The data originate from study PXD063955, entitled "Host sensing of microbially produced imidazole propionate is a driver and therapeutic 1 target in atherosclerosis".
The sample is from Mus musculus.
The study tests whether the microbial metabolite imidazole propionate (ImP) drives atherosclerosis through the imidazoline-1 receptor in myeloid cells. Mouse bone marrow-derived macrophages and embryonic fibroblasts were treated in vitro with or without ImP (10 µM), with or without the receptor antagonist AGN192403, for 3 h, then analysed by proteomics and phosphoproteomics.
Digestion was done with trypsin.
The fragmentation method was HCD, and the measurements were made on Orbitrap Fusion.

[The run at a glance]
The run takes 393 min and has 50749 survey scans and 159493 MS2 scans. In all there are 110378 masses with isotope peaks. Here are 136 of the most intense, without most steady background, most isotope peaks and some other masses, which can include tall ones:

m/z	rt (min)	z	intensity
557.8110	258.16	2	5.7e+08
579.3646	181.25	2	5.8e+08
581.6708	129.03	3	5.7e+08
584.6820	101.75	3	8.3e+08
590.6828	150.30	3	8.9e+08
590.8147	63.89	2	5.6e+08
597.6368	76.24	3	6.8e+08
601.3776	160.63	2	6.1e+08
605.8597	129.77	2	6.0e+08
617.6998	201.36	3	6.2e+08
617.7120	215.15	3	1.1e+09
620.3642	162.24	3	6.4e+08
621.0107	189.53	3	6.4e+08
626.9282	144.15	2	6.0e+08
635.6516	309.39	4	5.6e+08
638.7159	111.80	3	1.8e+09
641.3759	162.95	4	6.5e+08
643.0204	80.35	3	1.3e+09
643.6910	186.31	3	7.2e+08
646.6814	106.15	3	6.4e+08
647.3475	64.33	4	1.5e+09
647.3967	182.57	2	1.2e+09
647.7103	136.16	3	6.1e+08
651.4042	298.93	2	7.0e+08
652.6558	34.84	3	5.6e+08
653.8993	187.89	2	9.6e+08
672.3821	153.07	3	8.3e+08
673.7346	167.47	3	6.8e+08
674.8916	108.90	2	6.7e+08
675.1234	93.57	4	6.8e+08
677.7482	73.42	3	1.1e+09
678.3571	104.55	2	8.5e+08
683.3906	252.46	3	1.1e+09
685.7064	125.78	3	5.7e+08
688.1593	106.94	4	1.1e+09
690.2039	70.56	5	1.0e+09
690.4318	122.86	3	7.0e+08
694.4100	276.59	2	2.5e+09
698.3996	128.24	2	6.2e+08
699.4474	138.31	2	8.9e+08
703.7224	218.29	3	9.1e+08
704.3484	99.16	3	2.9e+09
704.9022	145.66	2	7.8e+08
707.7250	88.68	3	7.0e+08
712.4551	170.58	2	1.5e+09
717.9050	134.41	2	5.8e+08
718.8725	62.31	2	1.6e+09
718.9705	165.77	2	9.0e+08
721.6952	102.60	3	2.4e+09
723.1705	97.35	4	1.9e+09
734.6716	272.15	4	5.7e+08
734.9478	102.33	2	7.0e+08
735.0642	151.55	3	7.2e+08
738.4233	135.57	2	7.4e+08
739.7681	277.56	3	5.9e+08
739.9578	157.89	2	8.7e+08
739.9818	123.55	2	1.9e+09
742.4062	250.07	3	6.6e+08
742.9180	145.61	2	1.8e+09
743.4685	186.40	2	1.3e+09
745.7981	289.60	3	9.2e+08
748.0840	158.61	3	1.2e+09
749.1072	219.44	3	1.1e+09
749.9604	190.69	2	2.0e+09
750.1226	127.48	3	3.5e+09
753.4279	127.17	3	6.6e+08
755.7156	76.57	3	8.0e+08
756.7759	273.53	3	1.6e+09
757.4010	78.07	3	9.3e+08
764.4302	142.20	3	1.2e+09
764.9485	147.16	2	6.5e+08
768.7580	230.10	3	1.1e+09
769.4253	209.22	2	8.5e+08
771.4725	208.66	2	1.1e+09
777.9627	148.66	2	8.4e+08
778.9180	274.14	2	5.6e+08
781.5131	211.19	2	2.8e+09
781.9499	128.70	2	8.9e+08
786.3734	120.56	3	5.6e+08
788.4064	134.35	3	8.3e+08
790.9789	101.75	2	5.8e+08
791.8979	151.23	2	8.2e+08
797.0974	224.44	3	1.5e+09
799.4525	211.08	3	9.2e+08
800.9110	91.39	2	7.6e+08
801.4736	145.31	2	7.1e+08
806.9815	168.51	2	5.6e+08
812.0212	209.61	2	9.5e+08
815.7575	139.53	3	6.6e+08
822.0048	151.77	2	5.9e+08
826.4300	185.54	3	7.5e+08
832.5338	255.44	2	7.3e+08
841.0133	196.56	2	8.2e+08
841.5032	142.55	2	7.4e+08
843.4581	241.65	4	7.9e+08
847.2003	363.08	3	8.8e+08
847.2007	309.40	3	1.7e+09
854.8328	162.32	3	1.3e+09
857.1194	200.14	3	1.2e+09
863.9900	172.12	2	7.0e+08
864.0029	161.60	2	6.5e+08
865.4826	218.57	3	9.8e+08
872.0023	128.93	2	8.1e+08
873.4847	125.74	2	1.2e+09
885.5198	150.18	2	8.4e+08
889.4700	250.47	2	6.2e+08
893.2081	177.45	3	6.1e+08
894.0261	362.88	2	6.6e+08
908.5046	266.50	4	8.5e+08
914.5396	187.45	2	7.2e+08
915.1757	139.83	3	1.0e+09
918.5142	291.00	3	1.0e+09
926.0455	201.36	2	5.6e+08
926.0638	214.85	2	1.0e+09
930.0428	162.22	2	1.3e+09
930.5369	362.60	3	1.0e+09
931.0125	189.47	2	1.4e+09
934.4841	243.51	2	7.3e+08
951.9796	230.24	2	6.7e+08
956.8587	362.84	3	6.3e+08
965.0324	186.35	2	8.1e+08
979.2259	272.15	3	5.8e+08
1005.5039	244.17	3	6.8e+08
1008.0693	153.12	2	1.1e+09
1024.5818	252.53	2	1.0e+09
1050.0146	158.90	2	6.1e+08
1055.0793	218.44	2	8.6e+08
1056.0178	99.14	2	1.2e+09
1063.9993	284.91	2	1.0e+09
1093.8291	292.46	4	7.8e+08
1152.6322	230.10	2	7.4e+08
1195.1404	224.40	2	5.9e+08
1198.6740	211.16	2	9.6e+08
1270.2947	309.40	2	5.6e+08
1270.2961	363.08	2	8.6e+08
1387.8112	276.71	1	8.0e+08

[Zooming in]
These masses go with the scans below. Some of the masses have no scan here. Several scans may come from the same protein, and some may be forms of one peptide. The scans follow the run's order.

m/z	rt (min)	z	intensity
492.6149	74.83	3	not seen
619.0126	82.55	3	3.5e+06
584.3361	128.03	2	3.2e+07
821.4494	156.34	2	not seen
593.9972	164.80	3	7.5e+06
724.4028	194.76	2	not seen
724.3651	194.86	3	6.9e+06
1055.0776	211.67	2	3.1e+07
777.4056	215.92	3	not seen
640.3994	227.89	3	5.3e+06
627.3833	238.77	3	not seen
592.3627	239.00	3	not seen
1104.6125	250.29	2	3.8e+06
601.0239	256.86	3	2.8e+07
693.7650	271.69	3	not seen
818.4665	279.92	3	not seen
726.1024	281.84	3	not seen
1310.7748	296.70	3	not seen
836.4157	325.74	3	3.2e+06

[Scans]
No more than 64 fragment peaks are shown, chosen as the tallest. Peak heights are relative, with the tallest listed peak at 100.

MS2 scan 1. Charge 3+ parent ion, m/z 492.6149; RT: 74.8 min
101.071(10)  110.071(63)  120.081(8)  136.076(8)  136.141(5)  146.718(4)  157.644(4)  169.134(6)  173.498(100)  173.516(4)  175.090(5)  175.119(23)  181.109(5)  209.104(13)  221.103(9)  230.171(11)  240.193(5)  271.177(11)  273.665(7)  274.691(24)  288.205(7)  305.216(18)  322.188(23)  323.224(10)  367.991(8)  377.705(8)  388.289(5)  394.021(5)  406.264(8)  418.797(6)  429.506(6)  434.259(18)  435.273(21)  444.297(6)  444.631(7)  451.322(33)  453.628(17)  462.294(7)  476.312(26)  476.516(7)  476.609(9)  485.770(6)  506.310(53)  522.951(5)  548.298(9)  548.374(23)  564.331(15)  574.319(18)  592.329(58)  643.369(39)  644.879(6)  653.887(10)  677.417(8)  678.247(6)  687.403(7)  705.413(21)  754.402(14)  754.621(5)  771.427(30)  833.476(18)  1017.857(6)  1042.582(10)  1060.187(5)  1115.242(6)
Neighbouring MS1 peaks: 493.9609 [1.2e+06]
Annotation:
175.12	y1
288.21	y2
435.27	y3
506.31	y4
643.37	y5
322.19	y5^2
771.43	y6
1042.58	y9
434.26	b1
592.33	b3
705.41	b4
833.48	b5
485.77	b6^2
271.18	y2-17
754.40	y6-17
377.71	y6-17^2
574.32	b3-18
687.40	b4-18
406.26	a1
564.33	a3
677.42	a4
181.11	int. HA-28
209.10	int. HA
101.07	immonium Q
110.07	immonium H
120.08	immonium F
305.22	tag ion
Shortlist:
#1 [+304.2071]-EGTLQHAFLR - 99%
Source protein: BOS complex subunit NCLN (Ncln, Q8VCM8)

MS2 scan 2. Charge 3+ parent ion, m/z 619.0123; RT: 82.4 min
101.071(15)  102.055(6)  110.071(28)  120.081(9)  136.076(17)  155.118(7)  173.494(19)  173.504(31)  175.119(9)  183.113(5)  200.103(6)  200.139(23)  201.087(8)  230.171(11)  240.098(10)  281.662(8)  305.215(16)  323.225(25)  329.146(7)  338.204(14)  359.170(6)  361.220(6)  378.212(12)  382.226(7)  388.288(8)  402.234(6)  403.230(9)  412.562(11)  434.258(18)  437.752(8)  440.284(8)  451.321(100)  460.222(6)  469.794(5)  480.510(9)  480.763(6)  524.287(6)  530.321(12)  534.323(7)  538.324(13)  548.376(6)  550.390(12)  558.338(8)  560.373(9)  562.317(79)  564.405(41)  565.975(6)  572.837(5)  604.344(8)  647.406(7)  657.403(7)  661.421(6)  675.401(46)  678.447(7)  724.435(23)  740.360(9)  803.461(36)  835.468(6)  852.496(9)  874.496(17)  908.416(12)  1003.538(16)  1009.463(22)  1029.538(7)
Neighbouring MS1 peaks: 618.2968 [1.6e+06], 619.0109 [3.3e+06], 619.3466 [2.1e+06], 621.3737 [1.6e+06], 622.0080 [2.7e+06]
Annotation:
451.32	y1
564.41	y2
724.44	y3
852.50	y4
434.26	b1
562.32	b2
675.40	b3
803.46	b4
874.50	b5
1003.54	b6
835.47	y4-17
534.32	a2
647.41	a3
200.10	int. QA
201.09	int. AE
329.15	int. QAE
101.07	immonium Q
102.06	immonium E
305.22	tag ion
Shortlist:
#1 [+304.2071]-EQIQAEQC[+57.0215]LK[+304.2071] - 99%
Source protein: Rab GTPase-binding effector protein 1 (Rabep1, O35551)

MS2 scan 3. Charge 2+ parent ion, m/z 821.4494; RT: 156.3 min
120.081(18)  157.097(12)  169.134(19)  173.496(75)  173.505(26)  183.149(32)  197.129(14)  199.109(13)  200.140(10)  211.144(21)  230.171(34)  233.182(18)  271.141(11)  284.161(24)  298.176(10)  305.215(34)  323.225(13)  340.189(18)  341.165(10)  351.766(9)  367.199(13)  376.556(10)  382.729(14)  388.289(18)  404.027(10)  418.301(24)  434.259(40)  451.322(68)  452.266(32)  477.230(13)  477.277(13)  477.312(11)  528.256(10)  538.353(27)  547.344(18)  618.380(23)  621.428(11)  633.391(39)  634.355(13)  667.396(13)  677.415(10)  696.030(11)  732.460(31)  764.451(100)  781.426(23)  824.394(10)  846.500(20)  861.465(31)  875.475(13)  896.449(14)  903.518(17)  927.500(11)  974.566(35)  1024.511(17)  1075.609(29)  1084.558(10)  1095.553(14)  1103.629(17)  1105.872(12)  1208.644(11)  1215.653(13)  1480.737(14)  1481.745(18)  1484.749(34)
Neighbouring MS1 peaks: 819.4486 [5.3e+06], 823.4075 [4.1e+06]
Annotation:
667.40	y5
781.43	y6
1024.51	y8
1095.55	y9
1208.64	y10
434.26	b1
547.34	b2
618.38	b3
861.47	b5
305.22	tag ion
Shortlist:
#1 [+304.2071]-ELAENNHILER - 90%
Source protein: Serine/threonine-protein kinase TBK1 (Tbk1, Q9WUN2)

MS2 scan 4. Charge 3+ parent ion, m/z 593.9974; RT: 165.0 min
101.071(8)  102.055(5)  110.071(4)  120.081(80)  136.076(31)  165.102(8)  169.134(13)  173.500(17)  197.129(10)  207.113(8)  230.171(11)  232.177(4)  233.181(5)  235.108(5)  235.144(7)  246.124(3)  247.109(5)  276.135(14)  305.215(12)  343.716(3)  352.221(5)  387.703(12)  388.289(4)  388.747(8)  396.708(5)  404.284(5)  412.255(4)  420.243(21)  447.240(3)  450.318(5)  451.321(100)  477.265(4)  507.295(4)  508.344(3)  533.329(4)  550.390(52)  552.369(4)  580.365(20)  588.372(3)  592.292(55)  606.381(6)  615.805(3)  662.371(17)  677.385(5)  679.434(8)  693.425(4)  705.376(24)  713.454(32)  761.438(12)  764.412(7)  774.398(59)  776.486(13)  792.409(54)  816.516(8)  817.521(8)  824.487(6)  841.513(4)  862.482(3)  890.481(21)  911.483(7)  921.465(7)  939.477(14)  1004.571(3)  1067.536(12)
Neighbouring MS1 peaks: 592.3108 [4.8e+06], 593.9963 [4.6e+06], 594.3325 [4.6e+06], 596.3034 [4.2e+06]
Annotation:
451.32	y1
550.39	y2
713.45	y3
841.51	y4
420.24	b1
477.27	b2
592.29	b3
705.38	b4
792.41	b5
939.48	b6
1067.54	b7
824.49	y4-17
774.40	b5-18
921.47	b6-18
677.39	a4
764.41	a5
911.48	a6
207.11	int. SF-28
235.11	int. SF
276.14	int. FQ
101.07	immonium Q
120.08	immonium F
136.08	immonium Y
305.22	tag ion
Shortlist:
#1 [+304.2071]-N[+0.9840]GDLSFQYVK[+304.2071] - 99%
Source protein: Glucosamine-6-phosphate deaminase 1 (Gnpda1, O88958)

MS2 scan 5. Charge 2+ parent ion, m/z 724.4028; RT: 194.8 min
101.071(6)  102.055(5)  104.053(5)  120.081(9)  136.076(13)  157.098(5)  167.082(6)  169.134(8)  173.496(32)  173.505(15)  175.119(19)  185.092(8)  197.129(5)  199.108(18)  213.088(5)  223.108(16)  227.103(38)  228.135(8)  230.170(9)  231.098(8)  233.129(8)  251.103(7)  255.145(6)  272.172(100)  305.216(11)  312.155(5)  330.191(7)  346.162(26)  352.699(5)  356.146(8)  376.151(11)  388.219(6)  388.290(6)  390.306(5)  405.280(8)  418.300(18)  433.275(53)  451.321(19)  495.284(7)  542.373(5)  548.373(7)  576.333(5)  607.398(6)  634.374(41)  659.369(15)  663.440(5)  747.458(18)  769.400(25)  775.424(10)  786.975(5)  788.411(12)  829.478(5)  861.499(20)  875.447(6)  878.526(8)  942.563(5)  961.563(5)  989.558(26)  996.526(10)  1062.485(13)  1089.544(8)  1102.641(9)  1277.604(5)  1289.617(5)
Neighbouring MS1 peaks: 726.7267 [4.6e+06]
Annotation:
346.16	y3
418.30	b1
634.37	b3
747.46	b4
861.50	b5
989.56	b6
1102.64	b7
102.06	y1-18
231.10	y2-18
390.31	a1
961.56	a6
101.07	immonium Q
305.22	tag ion
Shortlist:
#1 [+304.2071]-LTDINQLPET - 99%
Source protein: Rab GTPase-binding effector protein 1 (Rabep1, O35551)
Likely interfering peptide: [+304.2071]-QPEEC[+57.0215]NLNLPVWDPR [z=3] - y1 175.12, y2 272.17, b3 659.37, y6 769.40, b4 788.41, y8 996.53, b6 1062.49, b8 1289.62

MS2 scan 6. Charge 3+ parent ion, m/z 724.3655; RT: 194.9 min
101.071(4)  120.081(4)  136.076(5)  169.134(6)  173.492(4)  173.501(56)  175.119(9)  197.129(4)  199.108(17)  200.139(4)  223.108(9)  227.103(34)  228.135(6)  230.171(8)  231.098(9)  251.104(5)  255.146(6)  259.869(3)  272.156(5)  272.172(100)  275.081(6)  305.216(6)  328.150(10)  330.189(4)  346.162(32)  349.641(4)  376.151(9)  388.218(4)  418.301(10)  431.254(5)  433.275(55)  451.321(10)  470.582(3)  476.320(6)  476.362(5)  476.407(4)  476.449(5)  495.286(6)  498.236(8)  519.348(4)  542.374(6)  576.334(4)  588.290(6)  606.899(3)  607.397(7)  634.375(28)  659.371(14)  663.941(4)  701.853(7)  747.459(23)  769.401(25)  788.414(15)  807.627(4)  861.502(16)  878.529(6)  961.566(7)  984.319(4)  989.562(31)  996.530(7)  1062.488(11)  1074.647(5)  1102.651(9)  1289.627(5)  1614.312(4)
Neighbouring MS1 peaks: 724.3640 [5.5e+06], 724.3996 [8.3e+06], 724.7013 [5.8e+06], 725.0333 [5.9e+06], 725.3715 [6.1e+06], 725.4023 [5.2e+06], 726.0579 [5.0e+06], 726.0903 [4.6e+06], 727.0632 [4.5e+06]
Annotation:
175.12	y1
272.17	y2
769.40	y6
996.53	y8
433.28	b1
659.37	b3
788.41	b4
1062.49	b6
1289.63	b8
255.15	y2-17
498.24	int. PVWD
101.07	immonium Q
305.22	tag ion
Shortlist:
#1 [+304.2071]-QPEEC[+57.0215]NLNLPVWDPR - 99%
Source protein: Poly(A) polymerase alpha (Papola, Q61183)
Likely interfering peptide: [+304.2071]-LTDINQLPET [z=2] - y3 346.16, b2 519.35, b3 634.38, b4 747.46, b5 861.50, b6 989.56, b7 1102.65

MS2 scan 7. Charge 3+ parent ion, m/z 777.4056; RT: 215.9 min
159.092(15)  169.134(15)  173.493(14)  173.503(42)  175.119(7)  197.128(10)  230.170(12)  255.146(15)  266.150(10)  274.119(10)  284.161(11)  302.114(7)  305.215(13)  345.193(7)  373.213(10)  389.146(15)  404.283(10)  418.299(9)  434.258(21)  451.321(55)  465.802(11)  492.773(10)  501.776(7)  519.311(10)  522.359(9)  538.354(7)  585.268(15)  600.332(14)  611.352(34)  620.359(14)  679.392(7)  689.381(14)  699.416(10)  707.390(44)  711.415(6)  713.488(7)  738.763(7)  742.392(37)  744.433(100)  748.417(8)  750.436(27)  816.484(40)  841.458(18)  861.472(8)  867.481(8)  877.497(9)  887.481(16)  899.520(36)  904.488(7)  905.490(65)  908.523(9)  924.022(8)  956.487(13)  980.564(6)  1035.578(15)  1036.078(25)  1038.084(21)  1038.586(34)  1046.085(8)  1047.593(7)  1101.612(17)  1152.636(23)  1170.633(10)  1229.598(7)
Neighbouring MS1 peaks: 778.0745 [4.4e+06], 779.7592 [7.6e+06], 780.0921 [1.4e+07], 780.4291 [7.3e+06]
Annotation:
451.32	y1
611.35	y2
742.39	y3
841.46	y4
956.49	y5
1229.60	y7
404.28	b1
519.31	b2
620.36	b3
707.39	b4
905.49	b6
1101.61	b8
689.38	b4-18
887.48	b6-18
1170.63	b9-18
679.39	a4
877.50	a6
266.15	int. PVS-18
284.16	int. PVS
389.15	int. SWD
585.27	int. PVSWD
159.09	immonium W
305.22	tag ion
Shortlist:
#1 [+304.2071]-VDTSPTPVSWDVMC[+57.0215]K[+304.2071] - 99%
Source protein: NADH dehydrogenase [ubiquinone] 1 beta subcomplex subunit 8, mitochondrial (Ndufb8, Q9D6J5)

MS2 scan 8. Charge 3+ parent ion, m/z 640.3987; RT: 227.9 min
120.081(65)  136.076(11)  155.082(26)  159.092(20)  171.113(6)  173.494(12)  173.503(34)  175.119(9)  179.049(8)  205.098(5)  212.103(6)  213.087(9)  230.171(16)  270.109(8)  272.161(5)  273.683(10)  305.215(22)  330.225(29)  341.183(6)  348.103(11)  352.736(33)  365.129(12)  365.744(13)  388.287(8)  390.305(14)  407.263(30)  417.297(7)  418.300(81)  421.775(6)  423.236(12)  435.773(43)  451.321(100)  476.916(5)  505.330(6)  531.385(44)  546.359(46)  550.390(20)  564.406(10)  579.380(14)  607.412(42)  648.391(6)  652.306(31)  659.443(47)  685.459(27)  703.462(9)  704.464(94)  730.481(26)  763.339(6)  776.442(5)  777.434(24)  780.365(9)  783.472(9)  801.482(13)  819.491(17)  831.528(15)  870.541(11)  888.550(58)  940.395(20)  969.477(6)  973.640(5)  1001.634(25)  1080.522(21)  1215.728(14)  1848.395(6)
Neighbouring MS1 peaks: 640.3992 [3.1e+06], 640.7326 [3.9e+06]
Annotation:
451.32	y1
550.39	y2
607.41	y3
704.46	y4
352.74	y4^2
819.49	y5
418.30	b1
546.36	b2
659.44	b3
730.48	b4
831.53	b5
888.55	b6
1001.63	b7
1215.73	b9
801.48	y5-18
870.54	b6-18
390.31	a1
973.64	a7
155.08	int. PG
171.11	int. GL
213.09	int. DP
270.11	int. DPG
272.16	int. TGL
305.22	tag ion
Shortlist:
#1 [+304.2071]-LQLATGLVDPGVK[+304.2071] - 99%
Source protein: tRNA endonuclease ANKZF1 (Ankzf1, Q80UU1)
Likely interfering peptide: [+304.2071]-IIPGFM[+15.9949]C[+57.0215]QGGDFTR [z=3] - y1 175.12, y3 423.24, b2 531.39, y6 652.31, b4 685.46, y7 780.37, y8 940.40

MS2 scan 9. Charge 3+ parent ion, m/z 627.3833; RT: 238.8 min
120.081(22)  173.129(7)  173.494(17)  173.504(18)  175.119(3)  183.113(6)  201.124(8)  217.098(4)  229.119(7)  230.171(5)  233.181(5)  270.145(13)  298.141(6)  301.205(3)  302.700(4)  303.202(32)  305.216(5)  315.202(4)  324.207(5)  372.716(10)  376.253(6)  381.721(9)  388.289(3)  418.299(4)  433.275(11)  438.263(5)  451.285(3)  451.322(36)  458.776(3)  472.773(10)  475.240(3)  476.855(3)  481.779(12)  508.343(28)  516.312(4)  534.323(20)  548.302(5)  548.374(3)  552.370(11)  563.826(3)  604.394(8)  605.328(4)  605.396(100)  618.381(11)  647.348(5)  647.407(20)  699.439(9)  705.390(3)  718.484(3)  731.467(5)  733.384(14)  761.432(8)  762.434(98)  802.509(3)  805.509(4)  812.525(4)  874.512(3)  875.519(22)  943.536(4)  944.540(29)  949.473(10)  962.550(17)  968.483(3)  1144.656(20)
Annotation:
451.32	y1
508.34	y2
605.40	y3
303.20	y3^2
718.48	y4
805.51	y5
376.25	b1
433.28	b2
534.32	b3
647.41	b4
762.43	b5
875.52	b6
962.55	b7
451.29	y6-17^2
516.31	b3-18
944.54	b7-18
1144.66	b9-18
173.13	int. LS-28
183.11	int. LS-18
201.12	int. LS
229.12	int. LD
305.22	tag ion
Shortlist:
#1 [+304.2071]-AGTLDLSLSLPGK[+304.2071] - 99%
Source protein: Thrombospondin-1 (Thbs1, P35441)

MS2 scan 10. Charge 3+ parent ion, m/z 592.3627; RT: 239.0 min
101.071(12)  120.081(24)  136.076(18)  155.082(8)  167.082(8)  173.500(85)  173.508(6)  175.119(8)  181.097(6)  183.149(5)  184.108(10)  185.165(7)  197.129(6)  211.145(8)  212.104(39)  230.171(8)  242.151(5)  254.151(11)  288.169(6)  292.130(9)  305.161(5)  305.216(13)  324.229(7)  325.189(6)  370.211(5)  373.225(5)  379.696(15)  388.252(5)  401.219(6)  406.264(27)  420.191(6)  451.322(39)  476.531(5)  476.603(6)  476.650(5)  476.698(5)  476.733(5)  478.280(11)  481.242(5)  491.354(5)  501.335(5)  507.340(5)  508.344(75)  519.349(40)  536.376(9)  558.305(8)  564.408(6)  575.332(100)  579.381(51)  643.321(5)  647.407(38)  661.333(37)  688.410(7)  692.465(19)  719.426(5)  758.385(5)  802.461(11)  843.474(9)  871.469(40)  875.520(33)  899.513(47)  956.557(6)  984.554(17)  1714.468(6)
Annotation:
451.32	y1
508.34	y2
579.38	y3
692.47	y4
292.13	b2
420.19	b3
661.33	b6
758.39	b7
871.47	b8
984.55	b9
643.32	b6-18
843.47	a8
956.56	a9
242.15	int. AGL
324.23	int. LPL
370.21	int. QAGL
101.07	immonium Q
136.08	immonium Y
305.22	tag ion
Shortlist:
#1 YQQAGLPLIVLAGK[+304.2071] - 99%
Source protein: Cytoplasmic aconitate hydratase (Aco1, P28271)

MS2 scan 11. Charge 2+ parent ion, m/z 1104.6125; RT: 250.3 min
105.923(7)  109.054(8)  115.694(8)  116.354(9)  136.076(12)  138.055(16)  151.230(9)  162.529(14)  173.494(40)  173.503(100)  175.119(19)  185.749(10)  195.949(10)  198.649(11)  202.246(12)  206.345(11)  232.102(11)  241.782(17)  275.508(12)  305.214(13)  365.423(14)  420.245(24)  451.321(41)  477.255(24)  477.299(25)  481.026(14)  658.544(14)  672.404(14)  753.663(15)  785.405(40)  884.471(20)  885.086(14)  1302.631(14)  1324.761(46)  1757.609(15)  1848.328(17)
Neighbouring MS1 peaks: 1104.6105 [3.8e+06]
Annotation:
175.12	y1
672.40	y6
1324.76	y12
420.25	b1
785.41	b4
884.47	b5
136.08	immonium Y
305.21	tag ion
Shortlist:
#1 [+304.2071]-DTTYVPNLLSQPSSLIR - 90%
Source protein: Apoptosis-enhancing nuclease (Aen, Q9CZI9)

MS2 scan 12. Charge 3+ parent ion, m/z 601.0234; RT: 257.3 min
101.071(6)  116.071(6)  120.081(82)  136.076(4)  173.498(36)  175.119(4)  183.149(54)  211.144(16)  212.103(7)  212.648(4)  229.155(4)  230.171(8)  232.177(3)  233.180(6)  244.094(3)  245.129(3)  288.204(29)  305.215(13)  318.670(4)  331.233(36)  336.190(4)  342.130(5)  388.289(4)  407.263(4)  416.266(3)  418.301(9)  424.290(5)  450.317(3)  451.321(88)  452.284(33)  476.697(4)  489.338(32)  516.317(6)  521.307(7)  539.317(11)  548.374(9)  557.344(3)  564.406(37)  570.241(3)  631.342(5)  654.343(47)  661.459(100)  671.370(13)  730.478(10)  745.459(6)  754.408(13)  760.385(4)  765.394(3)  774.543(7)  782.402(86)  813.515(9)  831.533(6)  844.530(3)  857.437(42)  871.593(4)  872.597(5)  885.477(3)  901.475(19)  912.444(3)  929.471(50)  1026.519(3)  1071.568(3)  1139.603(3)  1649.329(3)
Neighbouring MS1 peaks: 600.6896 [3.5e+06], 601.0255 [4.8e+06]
Annotation:
175.12	y1
288.20	y2
516.32	y4
631.34	y5
760.39	y6
857.44	y7
1071.57	y9
418.30	b1
489.34	b2
730.48	b4
831.53	b5
813.52	b5-18
101.07	immonium Q
305.22	tag ion
Shortlist:
#1 [+304.2071]-LALQTIPEDLDLR - 90%
Source protein: Poly(A) polymerase alpha (Papola, Q61183) (or a close relative)
Likely interfering peptide: [+304.2071]-FSDQFPLPLK[+304.2071] [z=3] - y1 451.32, b2 539.32, y2 564.41, b3 654.34, y3 661.46, y4 774.54, b4 782.40, y5 871.59, b5 929.47, b6 1026.52, b7 1139.60

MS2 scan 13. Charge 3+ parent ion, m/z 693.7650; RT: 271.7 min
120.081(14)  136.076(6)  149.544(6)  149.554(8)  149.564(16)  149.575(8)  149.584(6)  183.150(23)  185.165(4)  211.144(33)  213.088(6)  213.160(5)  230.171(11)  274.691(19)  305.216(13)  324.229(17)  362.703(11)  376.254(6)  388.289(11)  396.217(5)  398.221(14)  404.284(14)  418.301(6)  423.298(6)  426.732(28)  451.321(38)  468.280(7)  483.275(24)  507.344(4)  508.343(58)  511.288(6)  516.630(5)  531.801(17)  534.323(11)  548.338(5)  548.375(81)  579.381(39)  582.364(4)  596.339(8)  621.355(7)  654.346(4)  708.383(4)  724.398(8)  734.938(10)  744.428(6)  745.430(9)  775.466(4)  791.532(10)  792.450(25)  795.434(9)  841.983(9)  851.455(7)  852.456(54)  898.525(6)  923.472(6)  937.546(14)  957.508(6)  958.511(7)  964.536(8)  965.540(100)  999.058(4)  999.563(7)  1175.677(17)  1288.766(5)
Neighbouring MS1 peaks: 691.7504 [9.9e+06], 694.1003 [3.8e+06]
Relative to scan 10, this peptide measures about 304.21 Da heavier. The peaks in common include scan 10's y1, y2 and y3. Shifted by that mass: scan 10's b2 to 596.34, b3 to 724.40, b6 to 965.54, b8 to 1175.68, b9 to 1288.77.
Annotation:
451.32	y1
508.34	y2
579.38	y3
791.53	y5
468.28	b1
596.34	b2
724.40	b3
795.43	b4
852.46	b5
965.54	b6
1175.68	b8
1288.77	b9
937.55	a6
324.23	int. LPL
423.30	int. PLIV
136.08	immonium Y
305.22	tag ion
Shortlist:
#1 [+304.2071]-YQQAGLPLIVLAGK[+304.2071] - 99%
Source protein: Cytoplasmic aconitate hydratase (Aco1, P28271)

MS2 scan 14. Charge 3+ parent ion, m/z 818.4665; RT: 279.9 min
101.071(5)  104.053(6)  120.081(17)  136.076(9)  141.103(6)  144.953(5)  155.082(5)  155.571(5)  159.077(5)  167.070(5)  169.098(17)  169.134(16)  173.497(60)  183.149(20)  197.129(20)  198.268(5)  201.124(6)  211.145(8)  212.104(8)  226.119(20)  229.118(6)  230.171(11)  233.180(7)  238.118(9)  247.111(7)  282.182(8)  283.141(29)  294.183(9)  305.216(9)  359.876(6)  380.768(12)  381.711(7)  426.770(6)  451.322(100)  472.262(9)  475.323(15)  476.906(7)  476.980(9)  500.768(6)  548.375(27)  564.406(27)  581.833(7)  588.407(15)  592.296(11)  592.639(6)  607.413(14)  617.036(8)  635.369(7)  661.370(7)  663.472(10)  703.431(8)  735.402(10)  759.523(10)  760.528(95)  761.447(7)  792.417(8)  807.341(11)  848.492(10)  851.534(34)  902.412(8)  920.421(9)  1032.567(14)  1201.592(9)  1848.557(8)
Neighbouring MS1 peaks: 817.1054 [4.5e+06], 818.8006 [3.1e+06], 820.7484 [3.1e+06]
Annotation:
451.32	y1
564.41	y2
663.47	y3
760.53	y4
380.77	y4^2
807.34	b8
920.42	b9
1201.59	b12
902.41	b9-18
282.18	int. IPA
283.14	int. PAN
305.22	tag ion
Shortlist:
#1 TSSTDLSDIPALPANPIPVIK[+304.2071] - 90%
Source protein: Poly(A) polymerase alpha (Papola, Q61183)

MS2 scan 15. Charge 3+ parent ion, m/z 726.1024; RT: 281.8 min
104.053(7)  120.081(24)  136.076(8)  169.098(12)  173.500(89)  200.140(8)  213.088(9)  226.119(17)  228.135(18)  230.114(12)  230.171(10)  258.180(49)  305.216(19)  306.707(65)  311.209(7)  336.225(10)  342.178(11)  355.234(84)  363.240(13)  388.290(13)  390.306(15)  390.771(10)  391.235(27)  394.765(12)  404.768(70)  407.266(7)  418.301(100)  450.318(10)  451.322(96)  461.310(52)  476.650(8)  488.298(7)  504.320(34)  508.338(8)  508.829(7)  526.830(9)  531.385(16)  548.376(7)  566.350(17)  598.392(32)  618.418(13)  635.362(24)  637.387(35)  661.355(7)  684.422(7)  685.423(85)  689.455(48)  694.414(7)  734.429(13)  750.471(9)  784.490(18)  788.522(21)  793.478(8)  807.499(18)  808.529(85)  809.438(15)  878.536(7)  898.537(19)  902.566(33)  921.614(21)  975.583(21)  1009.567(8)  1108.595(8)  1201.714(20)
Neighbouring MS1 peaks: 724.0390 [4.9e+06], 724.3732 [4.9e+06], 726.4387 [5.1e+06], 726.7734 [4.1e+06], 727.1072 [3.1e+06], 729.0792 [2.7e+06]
Annotation:
451.32	y1
566.35	y2
637.39	y3
750.47	y4
807.50	y5
878.54	y6
975.58	y7
488.30	y7^2
418.30	b1
531.39	b2
618.42	b3
689.46	b4
788.52	b5
902.57	b6
1201.71	b9
390.31	a1
226.12	int. PAG
305.22	tag ion
Shortlist:
#1 [+304.2071]-LLSAVNLADPAGLADK[+304.2071] - 99%
Source protein: Autophagy-related protein 2 homolog A (Atg2a, Q6P4T0)
Likely interfering peptide: [+304.2071]-IPPPVIMVQNVSFK[+304.2071] [z=3] - y2 598.39, y3 685.42, y4 784.49, b5 808.53, y5 898.54, b6 921.61

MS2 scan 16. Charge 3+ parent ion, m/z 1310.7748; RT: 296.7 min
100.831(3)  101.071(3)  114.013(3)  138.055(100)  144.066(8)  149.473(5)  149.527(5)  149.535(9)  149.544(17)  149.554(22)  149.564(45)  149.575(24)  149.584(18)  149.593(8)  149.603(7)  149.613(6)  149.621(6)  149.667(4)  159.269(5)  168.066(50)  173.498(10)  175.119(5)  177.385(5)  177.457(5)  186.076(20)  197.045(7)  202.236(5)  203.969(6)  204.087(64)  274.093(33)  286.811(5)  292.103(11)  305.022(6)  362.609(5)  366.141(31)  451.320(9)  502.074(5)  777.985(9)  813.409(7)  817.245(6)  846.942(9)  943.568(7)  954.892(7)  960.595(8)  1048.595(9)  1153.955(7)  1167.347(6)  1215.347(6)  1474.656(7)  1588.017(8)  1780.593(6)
Annotation: none made
Shortlist: no reliable match

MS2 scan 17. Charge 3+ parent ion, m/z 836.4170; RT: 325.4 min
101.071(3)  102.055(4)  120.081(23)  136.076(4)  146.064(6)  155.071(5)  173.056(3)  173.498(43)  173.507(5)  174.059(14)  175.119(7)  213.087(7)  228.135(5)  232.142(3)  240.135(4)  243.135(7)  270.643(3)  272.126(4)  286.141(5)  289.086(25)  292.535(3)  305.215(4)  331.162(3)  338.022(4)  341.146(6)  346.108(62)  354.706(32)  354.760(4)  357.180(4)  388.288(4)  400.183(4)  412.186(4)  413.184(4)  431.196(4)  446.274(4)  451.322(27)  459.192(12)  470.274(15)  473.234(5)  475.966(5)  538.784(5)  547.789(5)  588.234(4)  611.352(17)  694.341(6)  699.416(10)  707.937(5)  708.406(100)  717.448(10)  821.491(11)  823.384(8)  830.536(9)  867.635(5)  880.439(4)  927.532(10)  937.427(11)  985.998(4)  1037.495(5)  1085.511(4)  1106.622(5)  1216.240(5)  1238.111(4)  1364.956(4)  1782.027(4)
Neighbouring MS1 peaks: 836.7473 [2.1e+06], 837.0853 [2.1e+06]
Annotation: none made
Shortlist: not identified

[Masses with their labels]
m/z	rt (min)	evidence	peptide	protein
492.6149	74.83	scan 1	[+304.2071]-EGTLQHAFLR	Ncln
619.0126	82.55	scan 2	[+304.2071]-EQIQAEQC[+57.0215]LK[+304.2071]	Rabep1
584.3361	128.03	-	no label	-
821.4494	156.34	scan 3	[+304.2071]-ELAENNHILER	Tbk1
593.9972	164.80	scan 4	[+304.2071]-N[+0.9840]GDLSFQYVK[+304.2071]	Gnpda1
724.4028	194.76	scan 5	[+304.2071]-LTDINQLPET	Rabep1
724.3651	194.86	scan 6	[+304.2071]-QPEEC[+57.0215]NLNLPVWDPR	Papola
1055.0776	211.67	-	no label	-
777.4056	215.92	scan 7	[+304.2071]-VDTSPTPVSWDVMC[+57.0215]K[+304.2071]	Ndufb8
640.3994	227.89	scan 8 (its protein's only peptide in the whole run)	[+304.2071]-LQLATGLVDPGVK[+304.2071]	Ankzf1 (rests on one peptide)
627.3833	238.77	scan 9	[+304.2071]-AGTLDLSLSLPGK[+304.2071]	Thbs1
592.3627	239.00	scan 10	YQQAGLPLIVLAGK[+304.2071]	Aco1
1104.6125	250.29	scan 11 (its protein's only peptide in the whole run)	[+304.2071]-DTTYVPNLLSQPSSLIR	Aen (rests on one peptide)
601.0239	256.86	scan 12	[+304.2071]-LALQTIPEDLDLR	Papola (or a close relative)
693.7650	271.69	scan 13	[+304.2071]-YQQAGLPLIVLAGK[+304.2071]	Aco1
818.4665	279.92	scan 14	TSSTDLSDIPALPANPIPVIK[+304.2071]	Papola
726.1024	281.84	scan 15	[+304.2071]-LLSAVNLADPAGLADK[+304.2071]	Atg2a
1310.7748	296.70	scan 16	no label	-
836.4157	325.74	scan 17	no label	-

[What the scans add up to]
- Scans 2 and 5: 2 peptides of Rab GTPase-binding effector protein 1 (Rabep1, O35551). These scans cover residues 711-720 and 853-862 of its 862 residues.
- Scans 6, 12 and 14: 3 peptides of Poly(A) polymerase alpha (Papola, Q61183). These scans cover residues 173-185, 289-303 and 710-730 of its 739 residues. 1 of the peptides could also come from a close relative.